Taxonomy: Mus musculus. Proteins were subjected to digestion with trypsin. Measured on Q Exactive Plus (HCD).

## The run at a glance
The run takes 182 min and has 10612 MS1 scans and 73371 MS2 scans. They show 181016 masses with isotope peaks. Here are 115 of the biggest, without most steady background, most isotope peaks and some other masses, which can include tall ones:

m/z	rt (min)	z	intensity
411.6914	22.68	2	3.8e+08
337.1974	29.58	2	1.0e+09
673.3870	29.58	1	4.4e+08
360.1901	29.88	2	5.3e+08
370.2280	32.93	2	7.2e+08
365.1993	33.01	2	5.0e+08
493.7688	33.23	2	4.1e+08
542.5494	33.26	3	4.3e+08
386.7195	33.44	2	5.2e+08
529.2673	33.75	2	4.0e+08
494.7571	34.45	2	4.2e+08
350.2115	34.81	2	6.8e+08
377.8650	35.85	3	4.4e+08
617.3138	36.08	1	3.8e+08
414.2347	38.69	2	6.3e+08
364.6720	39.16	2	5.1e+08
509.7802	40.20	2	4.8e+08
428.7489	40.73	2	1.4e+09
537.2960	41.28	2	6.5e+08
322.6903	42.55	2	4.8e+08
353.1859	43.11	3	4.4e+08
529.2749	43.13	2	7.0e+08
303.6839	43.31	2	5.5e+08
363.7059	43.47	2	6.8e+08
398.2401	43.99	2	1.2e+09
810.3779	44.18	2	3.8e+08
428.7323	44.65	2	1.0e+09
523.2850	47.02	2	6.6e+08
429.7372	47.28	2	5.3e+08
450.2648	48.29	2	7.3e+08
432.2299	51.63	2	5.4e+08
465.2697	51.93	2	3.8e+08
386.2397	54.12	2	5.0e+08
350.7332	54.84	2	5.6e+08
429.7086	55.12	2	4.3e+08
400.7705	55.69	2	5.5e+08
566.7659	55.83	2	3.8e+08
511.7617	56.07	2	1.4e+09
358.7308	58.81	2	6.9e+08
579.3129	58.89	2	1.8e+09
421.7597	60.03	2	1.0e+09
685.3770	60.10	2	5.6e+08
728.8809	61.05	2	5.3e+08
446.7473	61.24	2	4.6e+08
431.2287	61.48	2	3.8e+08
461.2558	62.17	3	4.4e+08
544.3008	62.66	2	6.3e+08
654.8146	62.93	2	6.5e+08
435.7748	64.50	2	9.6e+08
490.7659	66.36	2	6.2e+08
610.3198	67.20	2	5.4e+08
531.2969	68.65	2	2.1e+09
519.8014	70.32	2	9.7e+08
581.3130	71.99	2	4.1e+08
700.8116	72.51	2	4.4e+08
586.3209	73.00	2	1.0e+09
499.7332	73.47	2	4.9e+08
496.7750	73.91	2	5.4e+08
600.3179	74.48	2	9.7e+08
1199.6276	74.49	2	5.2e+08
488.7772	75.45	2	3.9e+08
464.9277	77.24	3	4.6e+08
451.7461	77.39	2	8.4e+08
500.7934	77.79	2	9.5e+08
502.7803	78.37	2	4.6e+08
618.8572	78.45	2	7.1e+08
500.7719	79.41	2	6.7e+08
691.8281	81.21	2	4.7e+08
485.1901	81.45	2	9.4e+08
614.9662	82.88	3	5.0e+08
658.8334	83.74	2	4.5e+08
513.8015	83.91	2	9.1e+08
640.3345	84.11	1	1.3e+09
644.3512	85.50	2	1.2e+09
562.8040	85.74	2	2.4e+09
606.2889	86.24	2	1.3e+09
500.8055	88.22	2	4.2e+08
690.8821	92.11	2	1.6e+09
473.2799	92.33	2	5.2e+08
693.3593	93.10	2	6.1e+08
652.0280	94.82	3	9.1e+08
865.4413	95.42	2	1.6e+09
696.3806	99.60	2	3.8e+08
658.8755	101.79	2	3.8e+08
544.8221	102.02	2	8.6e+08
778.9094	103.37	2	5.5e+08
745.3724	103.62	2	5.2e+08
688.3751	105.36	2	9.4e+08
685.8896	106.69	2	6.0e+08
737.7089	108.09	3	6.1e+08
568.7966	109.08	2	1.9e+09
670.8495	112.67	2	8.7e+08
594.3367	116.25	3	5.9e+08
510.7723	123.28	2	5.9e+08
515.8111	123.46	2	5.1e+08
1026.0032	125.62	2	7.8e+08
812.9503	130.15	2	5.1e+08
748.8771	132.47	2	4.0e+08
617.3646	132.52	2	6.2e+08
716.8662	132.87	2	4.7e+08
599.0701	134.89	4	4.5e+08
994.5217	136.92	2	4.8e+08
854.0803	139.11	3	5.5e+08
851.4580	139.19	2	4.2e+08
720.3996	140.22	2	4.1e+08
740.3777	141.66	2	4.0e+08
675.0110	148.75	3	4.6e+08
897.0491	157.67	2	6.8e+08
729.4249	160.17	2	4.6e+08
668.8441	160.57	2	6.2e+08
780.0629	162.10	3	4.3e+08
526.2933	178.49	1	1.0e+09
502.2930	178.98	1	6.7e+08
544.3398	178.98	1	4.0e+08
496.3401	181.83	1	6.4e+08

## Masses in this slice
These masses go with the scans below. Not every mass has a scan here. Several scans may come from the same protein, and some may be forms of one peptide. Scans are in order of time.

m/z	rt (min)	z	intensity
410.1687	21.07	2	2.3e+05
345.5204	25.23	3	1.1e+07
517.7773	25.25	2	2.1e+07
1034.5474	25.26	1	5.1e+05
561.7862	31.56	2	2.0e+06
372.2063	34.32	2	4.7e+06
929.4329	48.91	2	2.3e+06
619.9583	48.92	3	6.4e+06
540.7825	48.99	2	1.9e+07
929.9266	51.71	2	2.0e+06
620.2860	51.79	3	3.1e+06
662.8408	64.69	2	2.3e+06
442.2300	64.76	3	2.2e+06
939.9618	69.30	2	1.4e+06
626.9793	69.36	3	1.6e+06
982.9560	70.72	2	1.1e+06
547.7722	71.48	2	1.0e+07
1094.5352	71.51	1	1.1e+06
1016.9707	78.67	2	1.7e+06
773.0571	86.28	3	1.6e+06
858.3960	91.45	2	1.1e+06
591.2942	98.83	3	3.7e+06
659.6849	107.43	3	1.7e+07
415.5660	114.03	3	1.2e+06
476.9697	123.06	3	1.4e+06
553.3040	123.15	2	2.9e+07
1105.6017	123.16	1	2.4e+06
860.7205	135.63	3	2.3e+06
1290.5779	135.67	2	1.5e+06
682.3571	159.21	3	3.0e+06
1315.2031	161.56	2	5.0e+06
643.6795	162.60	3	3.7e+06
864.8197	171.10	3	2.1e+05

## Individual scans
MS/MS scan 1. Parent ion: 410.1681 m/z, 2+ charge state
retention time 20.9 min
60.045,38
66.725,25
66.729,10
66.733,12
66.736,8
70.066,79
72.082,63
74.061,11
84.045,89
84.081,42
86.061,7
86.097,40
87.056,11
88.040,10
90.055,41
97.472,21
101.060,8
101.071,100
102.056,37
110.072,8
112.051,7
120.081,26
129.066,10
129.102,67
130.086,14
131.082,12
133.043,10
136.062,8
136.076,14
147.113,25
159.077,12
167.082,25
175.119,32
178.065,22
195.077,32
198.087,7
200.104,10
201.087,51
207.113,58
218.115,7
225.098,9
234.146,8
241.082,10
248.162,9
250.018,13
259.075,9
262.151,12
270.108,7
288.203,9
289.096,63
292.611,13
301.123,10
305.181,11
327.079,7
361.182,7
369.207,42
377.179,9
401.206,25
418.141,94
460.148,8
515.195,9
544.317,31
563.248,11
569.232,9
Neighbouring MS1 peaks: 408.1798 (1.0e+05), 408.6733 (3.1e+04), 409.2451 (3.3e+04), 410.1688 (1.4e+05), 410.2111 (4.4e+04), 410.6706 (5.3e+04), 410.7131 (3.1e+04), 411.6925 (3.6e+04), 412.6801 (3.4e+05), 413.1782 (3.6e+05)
Best candidate: C[Carbamidomethyl]QEPSQA
Probability: 0.65
Close rivals: none in contention
Protein: Probable proton-coupled zinc antiporter SLC30A3 (Slc30a3, P97441), if the peptide is right
Annotated peaks: 101.071 -> imm. Q, 418.141 -> b3, 84.045 -> imm. E-18, 70.066 -> imm. P, 289.096 -> b2, 201.087 -> y2-17, 90.055 -> y1, 60.045 -> imm. S, 102.056 -> imm. E, 200.104 -> y2-18, 133.043 -> a1, 515.195 -> b4, 218.115 -> y2

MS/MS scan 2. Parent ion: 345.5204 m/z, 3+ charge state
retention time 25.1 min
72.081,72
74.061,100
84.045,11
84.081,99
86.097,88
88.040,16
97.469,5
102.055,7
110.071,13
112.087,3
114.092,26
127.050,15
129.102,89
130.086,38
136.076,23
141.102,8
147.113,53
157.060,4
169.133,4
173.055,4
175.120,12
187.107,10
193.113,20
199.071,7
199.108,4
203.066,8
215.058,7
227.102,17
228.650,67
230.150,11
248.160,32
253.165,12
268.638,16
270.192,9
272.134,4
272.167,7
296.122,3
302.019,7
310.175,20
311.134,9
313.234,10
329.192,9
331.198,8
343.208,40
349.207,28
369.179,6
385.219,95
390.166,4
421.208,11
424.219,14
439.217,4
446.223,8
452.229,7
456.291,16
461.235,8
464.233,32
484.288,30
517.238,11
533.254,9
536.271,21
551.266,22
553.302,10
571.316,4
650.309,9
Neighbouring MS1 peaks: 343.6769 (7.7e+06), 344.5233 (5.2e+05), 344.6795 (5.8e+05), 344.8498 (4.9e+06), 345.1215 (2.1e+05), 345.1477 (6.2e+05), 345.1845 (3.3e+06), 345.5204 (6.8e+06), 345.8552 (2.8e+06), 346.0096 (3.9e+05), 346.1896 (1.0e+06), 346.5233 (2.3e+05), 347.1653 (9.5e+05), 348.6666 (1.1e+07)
Best candidate: IRN[Deamidated]VSDTTK
Probability: 0.99
Close rivals: none in contention
Protein: Tyrosine-protein phosphatase non-receptor type substrate 1 (Sirpa, P97797)
Annotated peaks: 74.061 -> y1^2+, 84.081 -> imm. K-17, 385.219 -> b3, 129.102 -> y1-18, 86.097 -> imm. L/I, 72.081 -> imm. V, 147.113 -> y1, 130.086 -> y1-17, 248.160 -> y2, 464.233 -> y4, 484.288 -> b4, 349.207 -> y3, 551.266 -> y5, 193.113 -> b3^2+, 456.291 -> a4, 88.040 -> imm. D, 253.165 -> b2-17, 230.150 -> y2-18, 187.107 -> internal VS, 533.254 -> y5-18, 270.192 -> b2, 331.198 -> y3-18, 446.223 -> y4-18, 461.235 -> y8^2+, 203.066 -> internal SD, 452.229 -> y8-18^2+, 571.316 -> b5, 272.134 -> internal RN[Deamidated], 112.087 -> imm. R-17

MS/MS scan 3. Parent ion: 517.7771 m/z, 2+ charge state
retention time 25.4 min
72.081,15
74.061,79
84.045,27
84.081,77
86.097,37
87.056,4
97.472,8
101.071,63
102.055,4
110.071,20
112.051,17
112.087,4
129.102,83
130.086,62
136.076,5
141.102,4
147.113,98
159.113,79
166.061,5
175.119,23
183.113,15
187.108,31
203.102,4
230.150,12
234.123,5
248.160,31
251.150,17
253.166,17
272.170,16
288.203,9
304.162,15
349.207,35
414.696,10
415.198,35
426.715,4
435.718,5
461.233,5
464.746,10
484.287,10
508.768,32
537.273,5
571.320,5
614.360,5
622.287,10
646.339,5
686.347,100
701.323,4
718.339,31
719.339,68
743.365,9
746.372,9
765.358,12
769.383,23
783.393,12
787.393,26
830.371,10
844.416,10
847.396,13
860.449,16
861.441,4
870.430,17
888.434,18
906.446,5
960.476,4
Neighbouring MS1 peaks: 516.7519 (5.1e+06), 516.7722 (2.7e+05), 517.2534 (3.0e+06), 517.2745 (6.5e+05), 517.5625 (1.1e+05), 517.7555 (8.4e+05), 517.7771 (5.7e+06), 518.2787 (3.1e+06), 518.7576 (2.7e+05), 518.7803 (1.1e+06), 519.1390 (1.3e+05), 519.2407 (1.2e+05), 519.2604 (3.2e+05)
The same neutral mass as scan 2, at another charge and at about the same time. Recurring here: scan 2's b4, b5, y1, y2, y3 and y8^2+.
Best candidate: IRN[Deamidated]VSDTTK
Probability: 0.95
Close rivals: none in contention
Protein: Tyrosine-protein phosphatase non-receptor type substrate 1 (Sirpa, P97797)
Annotated peaks: 686.347 -> b6, 147.113 -> y1, 129.102 -> y1-18, 74.061 -> imm. T, 84.081 -> imm. K-17, 130.086 -> y1-17, 86.097 -> imm. L/I, 349.207 -> y3, 508.768 -> parent-18^2+, 248.160 -> y2, 787.393 -> b7, 769.383 -> b7-18, 888.434 -> b8, 870.430 -> b8-18, 253.166 -> b2-17, 860.449 -> a8, 72.081 -> imm. V, 765.358 -> y7, 230.150 -> y2-18, 484.287 -> b4, 435.718 -> b8-18^2+, 461.233 -> y8^2+, 571.320 -> b5, 112.087 -> imm. R-17

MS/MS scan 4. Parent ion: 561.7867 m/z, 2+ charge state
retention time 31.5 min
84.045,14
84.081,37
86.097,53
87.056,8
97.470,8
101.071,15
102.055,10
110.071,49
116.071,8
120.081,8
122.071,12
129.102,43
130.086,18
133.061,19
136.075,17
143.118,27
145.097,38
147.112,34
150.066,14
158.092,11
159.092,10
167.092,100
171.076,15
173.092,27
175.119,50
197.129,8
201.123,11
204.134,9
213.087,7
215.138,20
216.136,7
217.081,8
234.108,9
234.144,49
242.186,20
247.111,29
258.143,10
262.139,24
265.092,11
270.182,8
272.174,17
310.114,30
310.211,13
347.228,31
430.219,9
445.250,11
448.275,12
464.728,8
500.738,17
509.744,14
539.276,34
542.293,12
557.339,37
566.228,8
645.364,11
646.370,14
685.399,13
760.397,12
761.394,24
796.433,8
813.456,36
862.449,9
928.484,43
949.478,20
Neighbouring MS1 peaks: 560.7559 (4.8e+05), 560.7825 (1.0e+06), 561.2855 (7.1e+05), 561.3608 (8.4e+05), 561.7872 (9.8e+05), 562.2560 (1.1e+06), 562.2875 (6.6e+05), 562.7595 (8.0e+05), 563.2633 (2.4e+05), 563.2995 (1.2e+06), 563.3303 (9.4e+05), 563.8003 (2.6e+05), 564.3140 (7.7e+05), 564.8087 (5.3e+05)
Best candidate: H[Carbamidomethyl]DQQPAITR
Probability: 0.60
Close rivals: [Carbamidomethyl]-HDQQPAITR (0.30)
The doubt is over which residue is modified.
Protein: Tyrosine-protein phosphatase non-receptor type substrate 1 (Sirpa, P97797)
Annotated peaks, assuming the first: 167.092 -> a1, 86.097 -> imm. L/I, 175.119 -> y1, 110.071 -> imm. H, 928.484 -> y8, 557.339 -> y5, 813.456 -> y7, 310.114 -> b2, 101.071 -> imm. Q, 84.045 -> imm. Q-17, 685.399 -> y6, 158.092 -> y1-17, 796.433 -> y7-17, 566.228 -> b4

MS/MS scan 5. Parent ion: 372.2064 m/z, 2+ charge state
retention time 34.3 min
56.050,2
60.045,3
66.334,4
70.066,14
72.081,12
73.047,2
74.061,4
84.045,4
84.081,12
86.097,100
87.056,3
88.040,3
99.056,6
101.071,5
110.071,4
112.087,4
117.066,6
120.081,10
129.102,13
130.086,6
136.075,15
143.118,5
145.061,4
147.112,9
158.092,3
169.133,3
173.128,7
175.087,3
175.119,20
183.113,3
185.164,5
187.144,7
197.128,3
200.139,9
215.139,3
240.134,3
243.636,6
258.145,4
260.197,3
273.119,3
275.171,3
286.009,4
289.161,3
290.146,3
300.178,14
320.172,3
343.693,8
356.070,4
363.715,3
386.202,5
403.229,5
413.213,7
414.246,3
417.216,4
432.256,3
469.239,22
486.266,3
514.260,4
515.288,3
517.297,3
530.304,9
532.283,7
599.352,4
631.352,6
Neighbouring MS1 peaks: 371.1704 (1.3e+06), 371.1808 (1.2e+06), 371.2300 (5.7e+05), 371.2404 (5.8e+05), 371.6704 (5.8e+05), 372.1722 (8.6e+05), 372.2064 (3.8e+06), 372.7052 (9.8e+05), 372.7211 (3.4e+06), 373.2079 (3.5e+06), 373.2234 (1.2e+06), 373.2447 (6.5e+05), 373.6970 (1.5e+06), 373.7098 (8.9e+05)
Best candidate: SAVPNQK
Probability: 0.80
Close rivals: none in contention
Protein: Fanconi anemia group D2 protein homolog (Fancd2, Q80V62), if the peptide is right
Annotated peaks: 469.239 -> b5, 70.066 -> imm. P, 129.102 -> y1-18, 84.081 -> imm. K-17, 72.081 -> imm. V, 147.112 -> y1, 130.086 -> y1-17, 243.636 -> y4^2+, 101.071 -> imm. Q, 84.045 -> imm. Q-17, 258.145 -> b3, 87.056 -> imm. N, 275.171 -> y2, 60.045 -> a1, 486.266 -> y4, 240.134 -> b3-18

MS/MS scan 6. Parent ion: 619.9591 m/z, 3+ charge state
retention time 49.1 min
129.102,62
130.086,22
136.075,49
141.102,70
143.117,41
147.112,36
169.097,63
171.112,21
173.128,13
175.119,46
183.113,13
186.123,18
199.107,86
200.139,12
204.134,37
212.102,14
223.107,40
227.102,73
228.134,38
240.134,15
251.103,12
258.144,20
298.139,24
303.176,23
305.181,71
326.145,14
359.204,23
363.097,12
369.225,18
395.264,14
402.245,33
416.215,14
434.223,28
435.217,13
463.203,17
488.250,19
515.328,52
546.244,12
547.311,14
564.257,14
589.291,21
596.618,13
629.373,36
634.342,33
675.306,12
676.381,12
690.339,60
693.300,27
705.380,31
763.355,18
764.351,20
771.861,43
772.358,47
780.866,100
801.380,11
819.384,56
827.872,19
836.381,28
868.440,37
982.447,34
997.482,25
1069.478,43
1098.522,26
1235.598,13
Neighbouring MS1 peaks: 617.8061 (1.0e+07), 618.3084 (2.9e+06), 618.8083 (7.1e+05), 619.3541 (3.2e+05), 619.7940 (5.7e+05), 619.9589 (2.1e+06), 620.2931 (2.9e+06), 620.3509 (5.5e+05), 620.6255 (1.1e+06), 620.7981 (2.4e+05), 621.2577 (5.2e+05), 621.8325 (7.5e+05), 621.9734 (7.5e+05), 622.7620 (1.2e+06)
Best candidate: APEPNNHTEYASIETGK
Probability: 0.99
Close rivals: none in contention
Protein: Tyrosine-protein phosphatase non-receptor type substrate 1 (Sirpa, P97797)
Annotated peaks: 780.866 -> y14^2+, 199.107 -> internal PE-28, 227.102 -> internal PE, 305.181 -> y3, 141.102 -> a2, 169.097 -> b2, 129.102 -> y1-18, 136.075 -> imm. Y, 772.358 -> y14-17^2+, 771.861 -> y14-18^2+, 204.134 -> y2, 868.440 -> y8, 147.112 -> y1, 634.342 -> y6, 705.380 -> y7, 434.223 -> y4, 836.381 -> y15-18^2+, 1098.522 -> y10, 997.482 -> y9, 298.139 -> b3, 130.086 -> y1-17, 827.872 -> b15^2+, 186.123 -> y2-18, 463.203 -> internal PNNH, 326.145 -> internal PNN, 212.102 -> internal PN, 416.215 -> y4-18, 547.311 -> y5, 1235.598 -> y11

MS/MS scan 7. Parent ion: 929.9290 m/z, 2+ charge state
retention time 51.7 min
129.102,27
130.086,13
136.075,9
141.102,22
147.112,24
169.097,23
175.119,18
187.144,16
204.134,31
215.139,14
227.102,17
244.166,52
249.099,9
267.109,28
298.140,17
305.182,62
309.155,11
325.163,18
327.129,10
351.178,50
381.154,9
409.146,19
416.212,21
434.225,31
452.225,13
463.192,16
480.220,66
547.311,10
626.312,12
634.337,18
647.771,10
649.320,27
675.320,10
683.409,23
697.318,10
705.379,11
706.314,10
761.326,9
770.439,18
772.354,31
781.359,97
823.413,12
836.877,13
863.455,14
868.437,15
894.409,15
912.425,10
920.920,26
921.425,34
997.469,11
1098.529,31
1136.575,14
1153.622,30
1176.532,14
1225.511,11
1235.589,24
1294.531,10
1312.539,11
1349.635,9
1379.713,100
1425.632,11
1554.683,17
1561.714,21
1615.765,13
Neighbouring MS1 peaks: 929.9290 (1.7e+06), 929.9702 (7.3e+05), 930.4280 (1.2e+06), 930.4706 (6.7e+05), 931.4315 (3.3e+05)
Against scan 6, this peptide measures about 0.99 Da heavier. Shared peaks include scan 6's y3, y4, y5, y6, y7, y8, y10 and y11. Moved by the same mass, divided by the ion's charge: that scan's y14^2+ to 781.359.
Best candidate: APEPN[Deamidated]NHTEYASIETGK
Probability: 0.95
Close rivals: none in contention
Protein: Tyrosine-protein phosphatase non-receptor type substrate 1 (Sirpa, P97797)
Annotated peaks: 781.359 -> y14^2+, 305.182 -> y3, 921.425 -> parent-18^2+ iso1, 204.134 -> y2, 1098.529 -> y10, 772.354 -> y14-18^2+, 434.225 -> y4, 129.102 -> y1-18, 920.920 -> parent-18^2+, 147.112 -> y1, 1235.589 -> y11, 169.097 -> b2, 141.102 -> a2, 416.212 -> y4-18, 1561.714 -> y14, 634.337 -> y6, 227.102 -> internal PE, 298.140 -> b3, 1554.683 -> b14, 868.437 -> y8, 894.409 -> y16^2+, 836.877 -> y15-18^2+, 130.086 -> y1-17, 705.379 -> y7, 1425.632 -> b13, 1312.539 -> b12, 1225.511 -> b11, 547.311 -> y5, 647.771 -> b12-18^2+, 675.320 -> y12^2+, 1294.531 -> b12-18, 327.129 -> internal PN[Deamidated]N, 761.326 -> b7, 1349.635 -> y12, 136.075 -> imm. Y

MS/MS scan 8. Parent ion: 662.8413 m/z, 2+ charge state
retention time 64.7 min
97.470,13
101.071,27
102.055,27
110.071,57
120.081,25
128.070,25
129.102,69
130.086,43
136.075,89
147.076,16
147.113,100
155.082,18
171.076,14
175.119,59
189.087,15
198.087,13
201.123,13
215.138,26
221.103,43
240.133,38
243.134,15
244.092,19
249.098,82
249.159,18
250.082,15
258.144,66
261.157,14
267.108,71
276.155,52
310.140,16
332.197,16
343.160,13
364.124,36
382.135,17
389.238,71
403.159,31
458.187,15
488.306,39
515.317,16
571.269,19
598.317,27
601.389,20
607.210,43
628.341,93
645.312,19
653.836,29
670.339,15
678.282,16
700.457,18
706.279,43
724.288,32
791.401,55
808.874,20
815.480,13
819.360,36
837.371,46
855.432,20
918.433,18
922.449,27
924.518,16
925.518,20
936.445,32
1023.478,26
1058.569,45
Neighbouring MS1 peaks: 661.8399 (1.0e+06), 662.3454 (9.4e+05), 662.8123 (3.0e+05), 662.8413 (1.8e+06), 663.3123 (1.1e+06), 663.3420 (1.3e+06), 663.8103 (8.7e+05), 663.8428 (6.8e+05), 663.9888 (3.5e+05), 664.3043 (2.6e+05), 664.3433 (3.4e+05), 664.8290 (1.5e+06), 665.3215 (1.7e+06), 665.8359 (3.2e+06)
Best candidate: EHDQDVLVLEK
Probability: 0.99
Close rivals: none in contention
Protein: Rap guanine nucleotide exchange factor 4 (Rapgef4, Q9EQZ6)
Annotated peaks: 147.113 -> y1, 249.098 -> b2-18, 267.108 -> b2, 389.238 -> y3, 129.102 -> y1-18, 258.144 -> y2-18, 110.071 -> imm. H, 276.155 -> y2, 837.371 -> b7, 1058.569 -> y9, 130.086 -> y1-17, 607.210 -> b5-18, 706.279 -> b6-18, 488.306 -> y4, 819.360 -> b7-18, 364.124 -> b3-18, 724.288 -> b6, 936.445 -> b8, 653.836 -> parent-18^2+, 102.055 -> a1, 598.317 -> y10^2+, 101.071 -> imm. Q, 215.138 -> internal LE-28, 601.389 -> y5, 244.092 -> internal DQ, 918.433 -> b8-18, 700.457 -> y6, 382.135 -> b3, 243.134 -> internal LE, 458.187 -> internal DQDV, 815.480 -> y7, 343.160 -> internal QDV

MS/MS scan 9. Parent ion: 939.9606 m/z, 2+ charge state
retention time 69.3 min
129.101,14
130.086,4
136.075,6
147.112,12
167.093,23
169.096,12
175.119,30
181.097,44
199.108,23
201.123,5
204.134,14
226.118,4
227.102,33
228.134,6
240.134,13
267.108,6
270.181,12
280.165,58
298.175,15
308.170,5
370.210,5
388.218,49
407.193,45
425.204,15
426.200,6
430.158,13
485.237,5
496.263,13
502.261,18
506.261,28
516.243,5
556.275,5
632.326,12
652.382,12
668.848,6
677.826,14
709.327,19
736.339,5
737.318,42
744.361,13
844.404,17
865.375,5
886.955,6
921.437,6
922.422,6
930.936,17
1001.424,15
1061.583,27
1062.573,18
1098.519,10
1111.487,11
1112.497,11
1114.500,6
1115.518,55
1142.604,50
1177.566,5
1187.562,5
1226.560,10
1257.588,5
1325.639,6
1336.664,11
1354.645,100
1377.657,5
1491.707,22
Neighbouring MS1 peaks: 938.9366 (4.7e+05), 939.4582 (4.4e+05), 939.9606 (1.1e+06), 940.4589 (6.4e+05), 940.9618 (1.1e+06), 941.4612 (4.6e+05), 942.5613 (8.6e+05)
Best candidate: DGQELH[Carbamidomethyl]PLETTVNPSGK
Probability: 0.90
Close rivals: none in contention
Protein: Tyrosine-protein phosphatase non-receptor type substrate 1 (Sirpa, P97797)
Annotated peaks: 1142.604 -> y11, 388.218 -> y4, 737.318 -> b6, 1491.707 -> b13, 709.327 -> a6, 502.261 -> y5, 129.101 -> y1-18, 204.134 -> y2, 430.158 -> b4, 147.112 -> y1, 1336.664 -> y12, 668.848 -> y12^2+, 1177.566 -> b10, 1377.657 -> b12, 370.210 -> y4-18, 485.237 -> y5-17, 130.086 -> y1-17

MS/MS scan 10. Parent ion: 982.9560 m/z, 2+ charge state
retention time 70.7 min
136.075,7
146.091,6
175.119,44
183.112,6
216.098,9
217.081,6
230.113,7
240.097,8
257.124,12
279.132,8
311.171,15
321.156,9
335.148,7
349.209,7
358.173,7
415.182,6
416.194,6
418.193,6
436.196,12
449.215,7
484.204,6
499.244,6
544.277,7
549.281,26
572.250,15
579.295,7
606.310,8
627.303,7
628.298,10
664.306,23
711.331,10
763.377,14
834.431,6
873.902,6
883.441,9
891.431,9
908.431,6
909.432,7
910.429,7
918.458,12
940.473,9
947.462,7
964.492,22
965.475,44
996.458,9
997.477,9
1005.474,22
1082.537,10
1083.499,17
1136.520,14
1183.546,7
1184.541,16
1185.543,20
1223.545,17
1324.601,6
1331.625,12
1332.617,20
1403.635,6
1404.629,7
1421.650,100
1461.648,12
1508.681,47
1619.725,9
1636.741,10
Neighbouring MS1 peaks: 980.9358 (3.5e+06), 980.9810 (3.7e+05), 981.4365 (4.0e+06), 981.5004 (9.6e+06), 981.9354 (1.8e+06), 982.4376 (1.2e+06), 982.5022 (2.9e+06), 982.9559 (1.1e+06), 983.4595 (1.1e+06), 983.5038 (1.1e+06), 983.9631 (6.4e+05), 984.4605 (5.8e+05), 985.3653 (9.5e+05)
Best candidate: VTQQSPTSMNQVN[Deamidated]LTC[Carbamidomethyl]R
Probability: 0.99
Close rivals: none in contention
Protein: Tyrosine-protein phosphatase non-receptor type substrate 1 (Sirpa, P97797)
Annotated peaks: 1421.650 -> y12, 1508.681 -> y13, 175.119 -> y1, 549.281 -> y4, 664.306 -> y5, 1005.474 -> y8, 1185.543 -> b11-18 iso1, 1223.545 -> y10, 1184.541 -> b11-18, 311.171 -> b3-18, 1136.520 -> y9, 763.377 -> y6, 436.196 -> y3, 257.124 -> internal QQ, 1636.741 -> y14, 711.331 -> y12^2+, 1619.725 -> y14-17, 216.098 -> internal QS, 891.431 -> y7, 358.173 -> internal TQQ, 544.277 -> b5, 335.148 -> y2, 230.113 -> internal TQ, 1404.629 -> y12-17, 1324.601 -> y11, 1403.635 -> y12-18, 183.112 -> b2-18, 873.902 -> y15-18^2+

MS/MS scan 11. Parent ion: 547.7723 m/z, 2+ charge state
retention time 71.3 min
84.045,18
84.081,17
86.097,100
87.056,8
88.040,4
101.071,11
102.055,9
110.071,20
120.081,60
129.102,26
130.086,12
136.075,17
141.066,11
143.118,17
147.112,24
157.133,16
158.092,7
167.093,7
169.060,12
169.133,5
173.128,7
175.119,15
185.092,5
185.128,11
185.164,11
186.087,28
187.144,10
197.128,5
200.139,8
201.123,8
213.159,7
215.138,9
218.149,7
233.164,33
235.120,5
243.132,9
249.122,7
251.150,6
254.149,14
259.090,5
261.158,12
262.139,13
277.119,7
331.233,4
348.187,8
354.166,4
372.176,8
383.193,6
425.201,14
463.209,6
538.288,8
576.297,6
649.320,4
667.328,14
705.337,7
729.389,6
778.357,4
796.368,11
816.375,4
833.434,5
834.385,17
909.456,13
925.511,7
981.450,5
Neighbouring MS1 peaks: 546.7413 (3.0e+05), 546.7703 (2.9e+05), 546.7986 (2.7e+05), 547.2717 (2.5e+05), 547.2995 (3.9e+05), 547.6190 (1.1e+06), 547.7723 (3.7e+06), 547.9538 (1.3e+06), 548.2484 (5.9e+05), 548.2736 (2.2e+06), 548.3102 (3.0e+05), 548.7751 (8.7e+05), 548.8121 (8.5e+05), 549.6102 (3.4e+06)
Best candidate: LFEELDSNK
Probability: 0.99
Close rivals: none in contention
Protein: Mitochondrial adenyl nucleotide antiporter SLC25A23 (Slc25a23, Q6GQS1)
Annotated peaks: 86.097 -> imm. L/I, 120.081 -> imm. F, 233.164 -> a2, 129.102 -> y1-18, 147.112 -> y1, 84.045 -> imm. E-18, 834.385 -> b7, 84.081 -> imm. K-17, 261.158 -> b2, 130.086 -> y1-17, 102.055 -> imm. E, 372.176 -> internal EEL, 87.056 -> imm. N, 348.187 -> y3, 705.337 -> y6, 463.209 -> y4, 576.297 -> y5, 981.450 -> y8, 354.166 -> internal EEL-18, 88.040 -> imm. D, 816.375 -> b7-18
Apparently also in the isolation window: ANLEELYDK, 2+, precursor 547.77. Ions: 186.087 -> b2, 262.139 -> y2, 425.201 -> y3, 538.288 -> y4, 667.328 -> y5, 796.368 -> y6, 909.456 -> y7

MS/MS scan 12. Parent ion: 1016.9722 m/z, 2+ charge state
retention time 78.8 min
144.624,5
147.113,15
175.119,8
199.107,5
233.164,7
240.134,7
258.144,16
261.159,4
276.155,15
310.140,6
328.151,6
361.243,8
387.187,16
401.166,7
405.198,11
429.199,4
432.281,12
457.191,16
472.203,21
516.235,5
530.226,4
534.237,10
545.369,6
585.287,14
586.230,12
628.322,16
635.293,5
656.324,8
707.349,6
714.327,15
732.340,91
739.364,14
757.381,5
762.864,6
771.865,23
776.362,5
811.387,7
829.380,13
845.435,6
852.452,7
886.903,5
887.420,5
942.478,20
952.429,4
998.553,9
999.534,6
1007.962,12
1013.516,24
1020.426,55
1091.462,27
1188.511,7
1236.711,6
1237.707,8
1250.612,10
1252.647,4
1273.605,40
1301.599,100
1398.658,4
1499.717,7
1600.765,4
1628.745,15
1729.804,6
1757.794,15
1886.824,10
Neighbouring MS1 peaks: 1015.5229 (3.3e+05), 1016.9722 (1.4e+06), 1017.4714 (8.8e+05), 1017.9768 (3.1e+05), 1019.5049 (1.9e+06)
Best candidate: FLDDEREDAPLPTEEEK
Probability: 0.99
Close rivals: none in contention
Protein: Rap guanine nucleotide exchange factor 4 (Rapgef4, Q9EQZ6)
Annotated peaks: 1301.599 -> b11, 732.340 -> y6, 1020.426 -> b8, 1273.605 -> a11, 1091.462 -> b9, 1013.516 -> y9, 771.865 -> y13^2+, 942.478 -> y8, 258.144 -> y2-18, 387.187 -> y3-18, 457.191 -> internal PTEE, 147.113 -> y1, 276.155 -> y2, 1757.794 -> b15, 714.327 -> y6-18, 1628.745 -> b14, 829.380 -> y14^2+, 1007.962 -> parent-18^2+, 405.198 -> y3, 534.237 -> y4, 1886.824 -> b16, 233.164 -> a2, 1499.717 -> b13, 1188.511 -> b10, 310.140 -> internal PTE-18, 707.349 -> y12^2+, 845.435 -> y7, 762.864 -> y13-18^2+, 328.151 -> internal PTE, 886.903 -> y15^2+, 776.362 -> b6, 635.293 -> y5, 516.235 -> y4-18, 199.107 -> internal PT, 1398.658 -> b12, 261.159 -> b2

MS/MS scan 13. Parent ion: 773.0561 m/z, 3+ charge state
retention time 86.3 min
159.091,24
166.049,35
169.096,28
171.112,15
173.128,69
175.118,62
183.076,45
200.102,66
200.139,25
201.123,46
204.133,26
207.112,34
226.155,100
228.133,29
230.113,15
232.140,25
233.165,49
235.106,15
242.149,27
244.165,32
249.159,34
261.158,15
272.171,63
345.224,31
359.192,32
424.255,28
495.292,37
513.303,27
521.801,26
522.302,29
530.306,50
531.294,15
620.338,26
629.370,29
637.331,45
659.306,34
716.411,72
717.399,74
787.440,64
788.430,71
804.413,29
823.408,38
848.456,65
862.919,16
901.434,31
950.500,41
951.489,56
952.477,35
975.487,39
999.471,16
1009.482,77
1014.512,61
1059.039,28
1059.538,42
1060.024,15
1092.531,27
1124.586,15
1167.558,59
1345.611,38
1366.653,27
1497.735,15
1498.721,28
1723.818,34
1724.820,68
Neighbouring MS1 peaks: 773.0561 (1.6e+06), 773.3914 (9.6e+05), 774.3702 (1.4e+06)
Best candidate: AQPAPKPEPSFSEYASVQVQ[Deamidated]R
Probability: 0.30
Close rivals: AQPAPKPEPSFSEYASVQ[Deamidated]VQR (0.20)
The doubt is over which residue is modified.
Protein: Tyrosine-protein phosphatase non-receptor type substrate 1 (Sirpa, P97797), if the peptide is right
Annotated peaks, assuming the first: 717.399 -> y6, 788.430 -> y7, 1724.820 -> y15, 200.102 -> b2, 175.118 -> y1, 1167.558 -> y10, 951.489 -> y8, 183.076 -> b2-17, 1059.538 -> y19^2+, 975.487 -> y17^2+, 359.192 -> y6^2+, 1498.721 -> y13, 1366.653 -> b13, 620.338 -> internal PAPKPE, 862.919 -> y15^2+, 531.294 -> y4

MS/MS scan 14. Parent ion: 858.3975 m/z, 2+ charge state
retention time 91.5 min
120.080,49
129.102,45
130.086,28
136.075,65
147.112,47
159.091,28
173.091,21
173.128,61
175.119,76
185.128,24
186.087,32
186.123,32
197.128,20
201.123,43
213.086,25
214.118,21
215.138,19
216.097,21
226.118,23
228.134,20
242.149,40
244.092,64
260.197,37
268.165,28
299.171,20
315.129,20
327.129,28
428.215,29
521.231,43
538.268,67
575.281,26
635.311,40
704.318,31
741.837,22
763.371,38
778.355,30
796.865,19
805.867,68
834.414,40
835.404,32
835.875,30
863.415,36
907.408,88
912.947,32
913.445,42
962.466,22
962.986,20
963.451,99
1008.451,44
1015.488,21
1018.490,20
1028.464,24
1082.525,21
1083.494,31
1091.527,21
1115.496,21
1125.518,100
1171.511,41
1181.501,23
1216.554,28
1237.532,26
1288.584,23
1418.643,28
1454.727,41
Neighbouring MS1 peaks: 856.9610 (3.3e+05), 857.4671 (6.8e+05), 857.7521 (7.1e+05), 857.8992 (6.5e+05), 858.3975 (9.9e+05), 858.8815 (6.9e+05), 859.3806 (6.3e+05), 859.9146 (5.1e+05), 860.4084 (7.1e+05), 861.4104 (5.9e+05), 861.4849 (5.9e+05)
Best candidate: IANEYPEDFVNYNK
Probability: 0.99
Close rivals: none in contention
Protein: Inactive phospholipase C-like protein 1 (Plcl1, Q3USB7)
Annotated peaks: 1125.518 -> y9, 538.268 -> y4, 136.075 -> imm. Y, 120.080 -> imm. F, 147.112 -> y1, 129.102 -> y1-18, 521.231 -> y4-17, 428.215 -> b4, 130.086 -> y1-17, 185.128 -> b2, 1028.464 -> y8, 1288.584 -> y10, 315.129 -> internal ANE, 299.171 -> b3

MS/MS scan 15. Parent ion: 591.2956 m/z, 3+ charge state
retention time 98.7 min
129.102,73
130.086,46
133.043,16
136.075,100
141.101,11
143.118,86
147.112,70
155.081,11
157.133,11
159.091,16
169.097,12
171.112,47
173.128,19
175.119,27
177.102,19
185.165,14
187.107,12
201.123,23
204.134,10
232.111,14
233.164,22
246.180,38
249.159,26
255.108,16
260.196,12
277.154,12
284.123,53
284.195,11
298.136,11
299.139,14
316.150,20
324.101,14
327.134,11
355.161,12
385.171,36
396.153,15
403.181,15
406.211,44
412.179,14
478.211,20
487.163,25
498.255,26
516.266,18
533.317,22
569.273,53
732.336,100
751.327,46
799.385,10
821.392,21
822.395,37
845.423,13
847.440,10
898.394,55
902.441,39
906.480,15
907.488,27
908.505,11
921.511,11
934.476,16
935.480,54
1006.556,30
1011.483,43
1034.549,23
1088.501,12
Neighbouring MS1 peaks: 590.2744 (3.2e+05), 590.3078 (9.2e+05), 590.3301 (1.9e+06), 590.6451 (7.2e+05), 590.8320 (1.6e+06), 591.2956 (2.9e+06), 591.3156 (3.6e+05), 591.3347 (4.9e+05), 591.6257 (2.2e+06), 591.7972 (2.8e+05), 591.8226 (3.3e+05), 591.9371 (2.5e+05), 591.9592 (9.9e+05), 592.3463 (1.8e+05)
Best candidate: ISN[Deamidated]VTPADAGIYYC[Carbamidomethyl]VK
Probability: 0.90
Close rivals: none in contention
Protein: Tyrosine-protein phosphatase non-receptor type substrate 1 (Sirpa, P97797)
Annotated peaks: 136.075 -> imm. Y, 732.336 -> y5, 129.102 -> y1-18, 147.112 -> y1, 284.123 -> internal PAD, 569.273 -> y4, 130.086 -> y1-17, 406.211 -> y3, 902.441 -> y7, 246.180 -> y2, 385.171 -> internal TPAD, 498.255 -> b5-18, 487.163 -> internal YYC[Carbamidomethyl], 201.123 -> b2, 316.150 -> b3, 173.128 -> a2, 516.266 -> b5, 133.043 -> imm. C(cam), 403.181 -> internal SN[Deamidated]VT, 412.179 -> internal PADAG, 845.423 -> y6, 1088.501 -> y9, 355.161 -> internal PADA, 298.136 -> b3-18, 799.385 -> b8

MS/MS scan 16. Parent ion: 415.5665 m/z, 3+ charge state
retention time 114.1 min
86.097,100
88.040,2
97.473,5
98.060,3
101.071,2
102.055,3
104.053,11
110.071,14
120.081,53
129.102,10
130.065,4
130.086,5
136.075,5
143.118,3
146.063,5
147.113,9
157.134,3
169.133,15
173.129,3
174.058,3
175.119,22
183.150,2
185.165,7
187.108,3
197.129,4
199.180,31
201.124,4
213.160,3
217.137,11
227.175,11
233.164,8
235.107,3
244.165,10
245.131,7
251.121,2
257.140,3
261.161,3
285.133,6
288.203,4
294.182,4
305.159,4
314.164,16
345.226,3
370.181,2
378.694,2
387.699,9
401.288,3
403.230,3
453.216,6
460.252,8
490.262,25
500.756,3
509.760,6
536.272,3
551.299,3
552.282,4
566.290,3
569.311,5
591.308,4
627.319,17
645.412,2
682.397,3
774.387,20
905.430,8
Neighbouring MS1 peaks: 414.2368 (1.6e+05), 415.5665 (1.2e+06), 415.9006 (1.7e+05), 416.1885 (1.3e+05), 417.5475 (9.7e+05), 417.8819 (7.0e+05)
Best candidate: LLLMFHSLDR
Probability: 0.99
Close rivals: none in contention
Protein: Mitochondrial adenyl nucleotide antiporter SLC25A23 (Slc25a23, Q6GQS1)
Annotated peaks: 86.097 -> imm. L/I, 120.081 -> imm. F, 199.180 -> a2, 490.262 -> y4, 175.119 -> y1, 774.387 -> y6, 627.319 -> y5, 314.164 -> y5^2+, 110.071 -> imm. H, 217.137 -> internal LM-28, 227.175 -> b2, 104.053 -> imm. M, 387.699 -> y6^2+, 905.430 -> y7, 245.131 -> internal LM, 453.216 -> y7^2+, 285.133 -> internal FH, 509.760 -> y8^2+, 201.124 -> internal SL, 305.159 -> y5-18^2+, 173.129 -> internal SL-28, 500.756 -> y8-18^2+, 403.230 -> y3, 257.140 -> internal FH-28, 378.694 -> y6-18^2+, 88.040 -> imm. D

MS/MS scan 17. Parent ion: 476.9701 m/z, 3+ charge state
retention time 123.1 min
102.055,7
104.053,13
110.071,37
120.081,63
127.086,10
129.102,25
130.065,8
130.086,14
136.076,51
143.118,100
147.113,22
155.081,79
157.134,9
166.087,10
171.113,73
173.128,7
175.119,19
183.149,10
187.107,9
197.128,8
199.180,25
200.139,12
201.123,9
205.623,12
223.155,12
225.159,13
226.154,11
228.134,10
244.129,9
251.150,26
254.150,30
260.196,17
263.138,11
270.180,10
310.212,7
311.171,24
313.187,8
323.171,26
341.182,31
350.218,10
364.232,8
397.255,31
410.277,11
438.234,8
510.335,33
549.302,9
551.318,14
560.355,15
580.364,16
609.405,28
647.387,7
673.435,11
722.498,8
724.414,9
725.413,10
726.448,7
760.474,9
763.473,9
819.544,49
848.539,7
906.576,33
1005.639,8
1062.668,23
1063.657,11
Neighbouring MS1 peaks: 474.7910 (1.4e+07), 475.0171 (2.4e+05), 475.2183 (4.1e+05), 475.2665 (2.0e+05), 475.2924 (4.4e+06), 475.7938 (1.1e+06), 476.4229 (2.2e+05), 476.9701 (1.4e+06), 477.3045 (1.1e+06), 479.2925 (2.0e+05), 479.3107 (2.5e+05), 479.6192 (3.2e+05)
Best candidate: GIVPGVSPLVLHIK
Probability: 0.99
Close rivals: none in contention
Protein: Inactive phospholipase C-like protein 1 (Plcl1, Q3USB7)
Annotated peaks: 143.118 -> a2, 155.081 -> internal PG, 171.113 -> b2, 819.544 -> y7, 110.071 -> imm. H, 510.335 -> y4, 906.576 -> y8, 341.182 -> internal PGVS, 397.255 -> y3, 254.150 -> internal VPG, 609.405 -> y5, 251.150 -> internal LH, 129.102 -> y1-18, 1062.668 -> y10, 147.113 -> y1, 260.196 -> y2, 580.364 -> y11^2+, 560.355 -> internal PLVLH, 130.086 -> y1-17, 551.318 -> internal PGVSPL, 223.155 -> internal LH-28, 410.277 -> y7^2+, 673.435 -> internal PLVLHI, 270.180 -> b3, 350.218 -> internal VLH, 127.086 -> internal PG-28, 244.129 -> internal GVS, 187.107 -> internal VS, 722.498 -> y6, 197.128 -> internal VP, 438.234 -> internal PGVSP, 364.232 -> internal LHI, 1005.639 -> y9, 310.212 -> internal IVP

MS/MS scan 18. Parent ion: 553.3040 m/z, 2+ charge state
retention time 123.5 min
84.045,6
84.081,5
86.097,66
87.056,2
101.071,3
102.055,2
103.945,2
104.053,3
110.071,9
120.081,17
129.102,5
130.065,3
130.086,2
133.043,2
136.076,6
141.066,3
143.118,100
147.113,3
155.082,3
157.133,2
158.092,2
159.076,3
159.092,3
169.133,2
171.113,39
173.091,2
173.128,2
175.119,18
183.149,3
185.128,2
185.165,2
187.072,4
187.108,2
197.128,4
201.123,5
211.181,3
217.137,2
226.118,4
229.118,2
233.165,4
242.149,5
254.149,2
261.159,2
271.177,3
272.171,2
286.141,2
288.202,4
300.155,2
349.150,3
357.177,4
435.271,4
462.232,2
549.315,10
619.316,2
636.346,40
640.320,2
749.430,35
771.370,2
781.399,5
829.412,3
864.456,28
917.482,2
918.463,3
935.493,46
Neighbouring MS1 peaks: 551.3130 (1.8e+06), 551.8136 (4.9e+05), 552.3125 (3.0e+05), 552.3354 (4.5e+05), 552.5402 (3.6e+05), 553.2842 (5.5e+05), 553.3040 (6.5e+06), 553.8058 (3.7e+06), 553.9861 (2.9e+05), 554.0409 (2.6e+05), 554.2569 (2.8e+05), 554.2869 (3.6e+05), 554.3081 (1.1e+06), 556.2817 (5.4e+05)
Best candidate: GIAN[Deamidated]LSNFIR
Probability: 0.99
Close rivals: none in contention
Protein: Tyrosine-protein phosphatase non-receptor type substrate 1 (Sirpa, P97797)
Annotated peaks: 143.118 -> a2, 86.097 -> imm. L/I, 935.493 -> y8, 636.346 -> y5, 171.113 -> b2, 749.430 -> y6, 864.456 -> y7, 175.119 -> y1, 120.081 -> imm. F, 549.315 -> y4, 242.149 -> b3, 201.123 -> internal LS, 357.177 -> b4, 233.165 -> internal FI-28, 435.271 -> y3, 288.202 -> y2, 187.072 -> internal AN[Deamidated], 349.150 -> internal SNF, 271.177 -> y2-17, 918.463 -> y8-17, 159.076 -> internal AN[Deamidated]-28, 173.128 -> internal LS-28, 157.133 -> internal IA-28, 87.056 -> imm. N, 300.155 -> internal IAN[Deamidated], 229.118 -> internal N[Deamidated]L, 185.128 -> internal IA, 462.232 -> internal LSNF, 619.316 -> y5-17, 158.092 -> y1-17, 917.482 -> y8-18, 261.159 -> internal FI

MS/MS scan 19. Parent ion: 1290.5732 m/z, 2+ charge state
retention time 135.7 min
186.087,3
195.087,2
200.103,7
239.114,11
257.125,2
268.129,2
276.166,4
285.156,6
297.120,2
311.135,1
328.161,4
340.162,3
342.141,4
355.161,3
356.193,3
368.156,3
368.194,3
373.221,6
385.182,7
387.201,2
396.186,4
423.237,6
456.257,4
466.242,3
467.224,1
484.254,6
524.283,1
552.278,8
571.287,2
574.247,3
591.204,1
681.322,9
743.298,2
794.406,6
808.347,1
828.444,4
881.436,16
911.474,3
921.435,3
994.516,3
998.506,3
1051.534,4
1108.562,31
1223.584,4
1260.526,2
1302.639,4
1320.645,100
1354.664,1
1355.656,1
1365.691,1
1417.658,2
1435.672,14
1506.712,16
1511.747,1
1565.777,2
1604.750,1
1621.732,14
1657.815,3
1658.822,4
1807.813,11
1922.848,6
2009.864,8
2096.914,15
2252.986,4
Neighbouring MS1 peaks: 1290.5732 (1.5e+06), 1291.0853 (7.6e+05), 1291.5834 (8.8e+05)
Best candidate: AQQGVSSDWDADPDGGLSLEEFTR
Probability: 0.99
Close rivals: none in contention
Protein: Mitochondrial adenyl nucleotide antiporter SLC25A23 (Slc25a23, Q6GQS1)
Annotated peaks: 1320.645 -> y12, 1108.562 -> y10, 881.436 -> y7, 1506.712 -> y14, 2096.914 -> y19, 1435.672 -> y13, 1621.732 -> y15, 1807.813 -> y16, 681.322 -> y5, 552.278 -> y4, 2009.864 -> y18, 200.103 -> b2, 385.182 -> b4, 794.406 -> y6, 484.254 -> b5, 1922.848 -> y17, 423.237 -> y3, 285.156 -> internal QGV, 1302.639 -> y12-18, 1051.534 -> y9, 456.257 -> a5, 328.161 -> b3, 2252.986 -> y21, 276.166 -> y2, 1223.584 -> y11, 368.156 -> b4-17, 186.087 -> internal QG, 466.242 -> b5-18, 994.516 -> y8, 1260.526 -> b12, 257.125 -> internal QQ, 571.287 -> b6, 1417.658 -> y13-18, 311.135 -> b3-17, 467.224 -> b5-17

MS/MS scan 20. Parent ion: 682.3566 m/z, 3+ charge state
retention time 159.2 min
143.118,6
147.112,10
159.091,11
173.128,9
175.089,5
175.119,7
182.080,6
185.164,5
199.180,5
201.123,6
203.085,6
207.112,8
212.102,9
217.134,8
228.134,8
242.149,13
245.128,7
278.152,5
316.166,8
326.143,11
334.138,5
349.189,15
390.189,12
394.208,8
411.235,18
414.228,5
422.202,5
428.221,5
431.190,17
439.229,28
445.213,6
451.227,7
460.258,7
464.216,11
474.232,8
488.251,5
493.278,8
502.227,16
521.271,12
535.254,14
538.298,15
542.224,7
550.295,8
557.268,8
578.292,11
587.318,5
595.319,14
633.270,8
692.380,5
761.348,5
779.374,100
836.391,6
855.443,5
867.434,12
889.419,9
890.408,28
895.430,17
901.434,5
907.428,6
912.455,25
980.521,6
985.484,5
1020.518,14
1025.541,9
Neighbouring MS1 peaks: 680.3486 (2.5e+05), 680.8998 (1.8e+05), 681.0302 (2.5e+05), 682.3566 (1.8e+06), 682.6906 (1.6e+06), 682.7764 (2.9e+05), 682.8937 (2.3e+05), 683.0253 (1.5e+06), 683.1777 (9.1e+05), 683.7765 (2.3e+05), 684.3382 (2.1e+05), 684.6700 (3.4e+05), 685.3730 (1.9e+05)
Best candidate: [Carbamidomethyl]-GPNIVGPYGILQPFADAMK
Probability: 0.70
Close rivals: none in contention
Protein: NADH-ubiquinone oxidoreductase chain 1 (Mtnd1, P03888), if the peptide is right
Annotated peaks: 779.374 -> y7, 439.229 -> b4, 890.408 -> y8-17, 912.455 -> b9, 411.235 -> a4, 895.430 -> b9-17, 431.190 -> internal PFAD, 502.227 -> internal PFADA, 538.298 -> b5, 349.189 -> y3, 595.319 -> b6, 535.254 -> y5, 1020.518 -> y9, 242.149 -> internal LQ, 521.271 -> b5-17, 390.189 -> y7^2+, 578.292 -> b6-17, 464.216 -> y4, 326.143 -> b3, 147.112 -> y1, 212.102 -> b2, 889.419 -> y8-18, 1025.541 -> b10, 228.134 -> internal NI, 316.166 -> internal PFA, 217.134 -> internal PF-28, 633.270 -> internal PFADAM, 245.128 -> internal PF, 907.428 -> y8, 203.085 -> internal AM, 445.213 -> y8-18^2+, 334.138 -> internal FAD, 278.152 -> y2, 422.202 -> b4-17, 175.089 -> internal AM-28

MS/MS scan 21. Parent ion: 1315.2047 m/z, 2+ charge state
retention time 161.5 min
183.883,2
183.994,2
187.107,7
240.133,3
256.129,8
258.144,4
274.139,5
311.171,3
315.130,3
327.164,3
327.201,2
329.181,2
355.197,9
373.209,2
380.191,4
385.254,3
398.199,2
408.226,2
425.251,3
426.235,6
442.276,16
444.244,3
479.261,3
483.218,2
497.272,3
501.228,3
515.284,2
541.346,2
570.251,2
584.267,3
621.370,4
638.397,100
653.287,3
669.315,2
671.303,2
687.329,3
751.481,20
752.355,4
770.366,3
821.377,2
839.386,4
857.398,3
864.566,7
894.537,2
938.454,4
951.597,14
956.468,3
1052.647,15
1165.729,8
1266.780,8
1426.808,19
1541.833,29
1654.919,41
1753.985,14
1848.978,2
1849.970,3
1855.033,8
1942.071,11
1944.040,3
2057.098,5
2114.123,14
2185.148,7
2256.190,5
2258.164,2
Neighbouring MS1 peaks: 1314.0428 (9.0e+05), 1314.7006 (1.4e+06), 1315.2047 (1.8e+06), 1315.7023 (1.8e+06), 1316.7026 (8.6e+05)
Best candidate: SVSVAAGDSTVLN[Deamidated]C[Carbamidomethyl]TLTSLLPVGPIR as its M+1 isotope
Probability: 0.90
Close rivals: none in contention
Protein: Tyrosine-protein phosphatase non-receptor type substrate 1 (Sirpa, P97797)
Annotated peaks: 638.397 -> y6, 1654.919 -> y15, 1541.833 -> y14, 751.481 -> y7, 1426.808 -> y13, 442.276 -> y4, 1052.647 -> y10, 2114.123 -> y20, 1753.985 -> y16, 951.597 -> y9, 1942.071 -> y18, 355.197 -> b4-18, 1855.033 -> y17, 256.129 -> b3-18, 1266.780 -> y12, 1165.729 -> y11, 2185.148 -> y21, 864.566 -> y8, 187.107 -> b2, 426.235 -> b5-18, 2256.190 -> y22, 2057.098 -> y19, 274.139 -> b3, 621.370 -> y6-17, 258.144 -> internal SVA, 385.254 -> y3, 497.272 -> b6-18, 687.329 -> b8, 857.398 -> b10-18, 315.130 -> internal AAGD, 444.244 -> b5, 956.468 -> b11-18, 240.133 -> internal SVA-18, 425.251 -> y4-17, 541.346 -> y5, 373.209 -> b4, 329.181 -> internal SVAA, 669.315 -> b8-18, 515.284 -> b6

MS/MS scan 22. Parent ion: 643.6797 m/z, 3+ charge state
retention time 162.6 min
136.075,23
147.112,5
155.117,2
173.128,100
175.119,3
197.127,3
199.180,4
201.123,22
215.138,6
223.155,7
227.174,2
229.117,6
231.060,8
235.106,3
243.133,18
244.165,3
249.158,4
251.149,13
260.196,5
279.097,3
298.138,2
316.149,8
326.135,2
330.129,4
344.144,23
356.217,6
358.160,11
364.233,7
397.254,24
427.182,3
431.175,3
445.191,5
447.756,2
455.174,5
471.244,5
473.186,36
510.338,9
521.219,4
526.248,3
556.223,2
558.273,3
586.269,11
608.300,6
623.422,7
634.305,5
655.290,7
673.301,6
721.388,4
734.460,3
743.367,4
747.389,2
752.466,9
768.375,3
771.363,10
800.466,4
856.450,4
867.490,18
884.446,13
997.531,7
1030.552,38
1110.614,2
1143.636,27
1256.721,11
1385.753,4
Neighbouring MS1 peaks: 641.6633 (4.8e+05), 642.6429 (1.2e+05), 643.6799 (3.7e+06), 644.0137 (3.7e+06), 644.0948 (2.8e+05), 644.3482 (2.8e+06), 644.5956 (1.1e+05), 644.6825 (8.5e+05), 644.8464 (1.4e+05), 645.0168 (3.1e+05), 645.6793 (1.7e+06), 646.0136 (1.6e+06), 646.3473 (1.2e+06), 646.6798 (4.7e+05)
Best candidate: TVDDLEIIYDELLHIK
Probability: 0.99
Close rivals: none in contention
Protein: Rap guanine nucleotide exchange factor 4 (Rapgef4, Q9EQZ6)
Annotated peaks: 173.128 -> a2, 1030.552 -> y8, 473.186 -> internal DDLE, 1143.636 -> y9, 397.254 -> y3, 136.075 -> imm. Y, 344.144 -> internal DDL, 201.123 -> b2, 243.133 -> internal LE, 867.490 -> y7, 251.149 -> internal LH, 1256.721 -> y10, 358.160 -> internal DLE, 752.466 -> y6, 510.338 -> y4, 231.060 -> internal DD, 316.149 -> b3, 364.233 -> internal LLH, 623.422 -> y5, 655.290 -> b6-18, 223.155 -> internal LH-28, 215.138 -> internal LE-28, 229.117 -> internal DL, 673.301 -> b6, 356.217 -> internal LEI, 147.112 -> y1, 260.196 -> y2, 471.244 -> internal DLEI, 199.180 -> internal II-28, 1385.753 -> y11, 330.129 -> internal VDD, 521.219 -> internal IYDE, 526.248 -> b5-18, 431.175 -> b4, 734.460 -> y6-18, 279.097 -> internal YD, 768.375 -> b7-18, 298.138 -> b3-18, 227.174 -> internal II

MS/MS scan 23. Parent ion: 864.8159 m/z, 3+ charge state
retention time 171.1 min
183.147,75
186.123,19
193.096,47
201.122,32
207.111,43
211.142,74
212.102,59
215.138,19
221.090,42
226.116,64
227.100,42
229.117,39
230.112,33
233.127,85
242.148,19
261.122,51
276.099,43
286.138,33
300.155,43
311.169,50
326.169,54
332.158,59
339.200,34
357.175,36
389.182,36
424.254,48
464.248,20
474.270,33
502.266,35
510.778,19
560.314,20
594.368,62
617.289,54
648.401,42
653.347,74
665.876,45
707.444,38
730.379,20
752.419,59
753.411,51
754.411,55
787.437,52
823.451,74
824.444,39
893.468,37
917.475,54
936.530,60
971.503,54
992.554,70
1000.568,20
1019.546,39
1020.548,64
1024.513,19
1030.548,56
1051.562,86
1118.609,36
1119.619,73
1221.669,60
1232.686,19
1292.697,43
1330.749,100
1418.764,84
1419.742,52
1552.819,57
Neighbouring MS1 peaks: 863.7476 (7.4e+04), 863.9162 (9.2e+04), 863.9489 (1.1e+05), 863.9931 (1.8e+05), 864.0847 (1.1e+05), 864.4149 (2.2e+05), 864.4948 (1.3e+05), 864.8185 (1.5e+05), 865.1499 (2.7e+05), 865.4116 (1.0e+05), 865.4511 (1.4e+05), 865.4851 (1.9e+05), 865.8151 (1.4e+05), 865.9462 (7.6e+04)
Best candidate: GYLPNVLGIIPYAGIDLAVYETLK
Probability: 0.90
Close rivals: none in contention
Protein: Mitochondrial adenyl nucleotide antiporter SLC25A23 (Slc25a23, Q6GQS1)
Annotated peaks: 1051.562 -> y9, 653.347 -> y5, 823.451 -> y7, 936.530 -> y8, 1221.669 -> y11, 332.158 -> internal PYA, 752.419 -> y6, 1552.819 -> y14, 617.289 -> internal PYAGID, 311.169 -> internal PNV, 424.254 -> internal LPNV, 193.096 -> a2, 300.155 -> internal DLA, 1292.697 -> y12, 221.090 -> b2, 824.444 -> y15-18^2+, 357.175 -> internal AGID, 389.182 -> internal PYAG, 502.266 -> internal PYAGI, 286.138 -> internal GID, 242.148 -> internal AGI

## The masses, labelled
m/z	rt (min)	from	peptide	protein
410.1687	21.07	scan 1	C[Carbamidomethyl]QEPSQA (uncertain)	Slc30a3, if the peptide is right
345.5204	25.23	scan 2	IRN[Deamidated]VSDTTK	Sirpa
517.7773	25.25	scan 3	IRN[Deamidated]VSDTTK	Sirpa
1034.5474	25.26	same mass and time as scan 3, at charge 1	IRN[Deamidated]VSDTTK	Sirpa
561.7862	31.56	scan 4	H[Carbamidomethyl]DQQPAITR (site uncertain)	Sirpa
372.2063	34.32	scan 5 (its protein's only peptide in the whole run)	SAVPNQK (uncertain)	Fancd2, if the peptide is right (rests on one peptide)
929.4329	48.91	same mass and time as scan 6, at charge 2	APEPNNHTEYASIETGK	Sirpa
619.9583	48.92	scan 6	APEPNNHTEYASIETGK	Sirpa
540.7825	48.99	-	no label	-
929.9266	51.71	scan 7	APEPN[Deamidated]NHTEYASIETGK	Sirpa
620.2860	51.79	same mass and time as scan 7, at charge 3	APEPN[Deamidated]NHTEYASIETGK	Sirpa
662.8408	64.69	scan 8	EHDQDVLVLEK	Rapgef4
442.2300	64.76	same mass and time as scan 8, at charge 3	EHDQDVLVLEK	Rapgef4
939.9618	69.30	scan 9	DGQELH[Carbamidomethyl]PLETTVNPSGK	Sirpa
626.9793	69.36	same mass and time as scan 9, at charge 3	DGQELH[Carbamidomethyl]PLETTVNPSGK	Sirpa
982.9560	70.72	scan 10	VTQQSPTSMNQVN[Deamidated]LTC[Carbamidomethyl]R	Sirpa
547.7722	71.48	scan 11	LFEELDSNK	Slc25a23
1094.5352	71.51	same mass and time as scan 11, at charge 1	LFEELDSNK	Slc25a23
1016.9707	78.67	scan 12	FLDDEREDAPLPTEEEK	Rapgef4
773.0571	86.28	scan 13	AQPAPKPEPSFSEYASVQVQ[Deamidated]R (only a guess)	Sirpa, if the peptide is right
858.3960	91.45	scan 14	IANEYPEDFVNYNK	Plcl1
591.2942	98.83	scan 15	ISN[Deamidated]VTPADAGIYYC[Carbamidomethyl]VK	Sirpa
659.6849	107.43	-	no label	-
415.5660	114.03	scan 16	LLLMFHSLDR	Slc25a23
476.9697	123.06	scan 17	GIVPGVSPLVLHIK	Plcl1
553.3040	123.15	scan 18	GIAN[Deamidated]LSNFIR	Sirpa
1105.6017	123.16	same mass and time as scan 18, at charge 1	GIAN[Deamidated]LSNFIR	Sirpa
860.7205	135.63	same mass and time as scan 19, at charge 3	AQQGVSSDWDADPDGGLSLEEFTR	Slc25a23
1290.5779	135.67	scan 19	AQQGVSSDWDADPDGGLSLEEFTR	Slc25a23
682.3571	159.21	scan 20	[Carbamidomethyl]-GPNIVGPYGILQPFADAMK (uncertain)	Mtnd1, if the peptide is right
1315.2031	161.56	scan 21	SVSVAAGDSTVLN[Deamidated]C[Carbamidomethyl]TLTSLLPVGPIR as its M+1 isotope	Sirpa
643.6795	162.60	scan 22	TVDDLEIIYDELLHIK	Rapgef4
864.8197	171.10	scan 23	GYLPNVLGIIPYAGIDLAVYETLK	Slc25a23

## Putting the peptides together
- Scans 2, 3, 4, 6, 7, 9, 10, 15, 18 and 21: 8 peptides of Tyrosine-protein phosphatase non-receptor type substrate 1 (Sirpa, P97797). These scans cover residues 42-67, 90-98, 108-123, 188-204, 243-252, 259-275, 336-344 and 455-471 of its 513 residues. Scan 13 may belong here too.
- Scans 8, 12 and 22: 3 peptides of Rap guanine nucleotide exchange factor 4 (Rapgef4, Q9EQZ6). These scans cover residues 289-305, 340-355 and 469-479 of its 1011 residues.
- Scans 11, 16, 19 and 23: 4 peptides of Mitochondrial adenyl nucleotide antiporter SLC25A23 (Slc25a23, Q6GQS1). These scans cover residues 17-25, 49-72, 81-90 and 336-359 of its 467 residues.
- Scans 14 and 17: 2 peptides of Inactive phospholipase C-like protein 1 (Plcl1, Q3USB7). These scans cover residues 624-637 and 714-727 of its 1096 residues.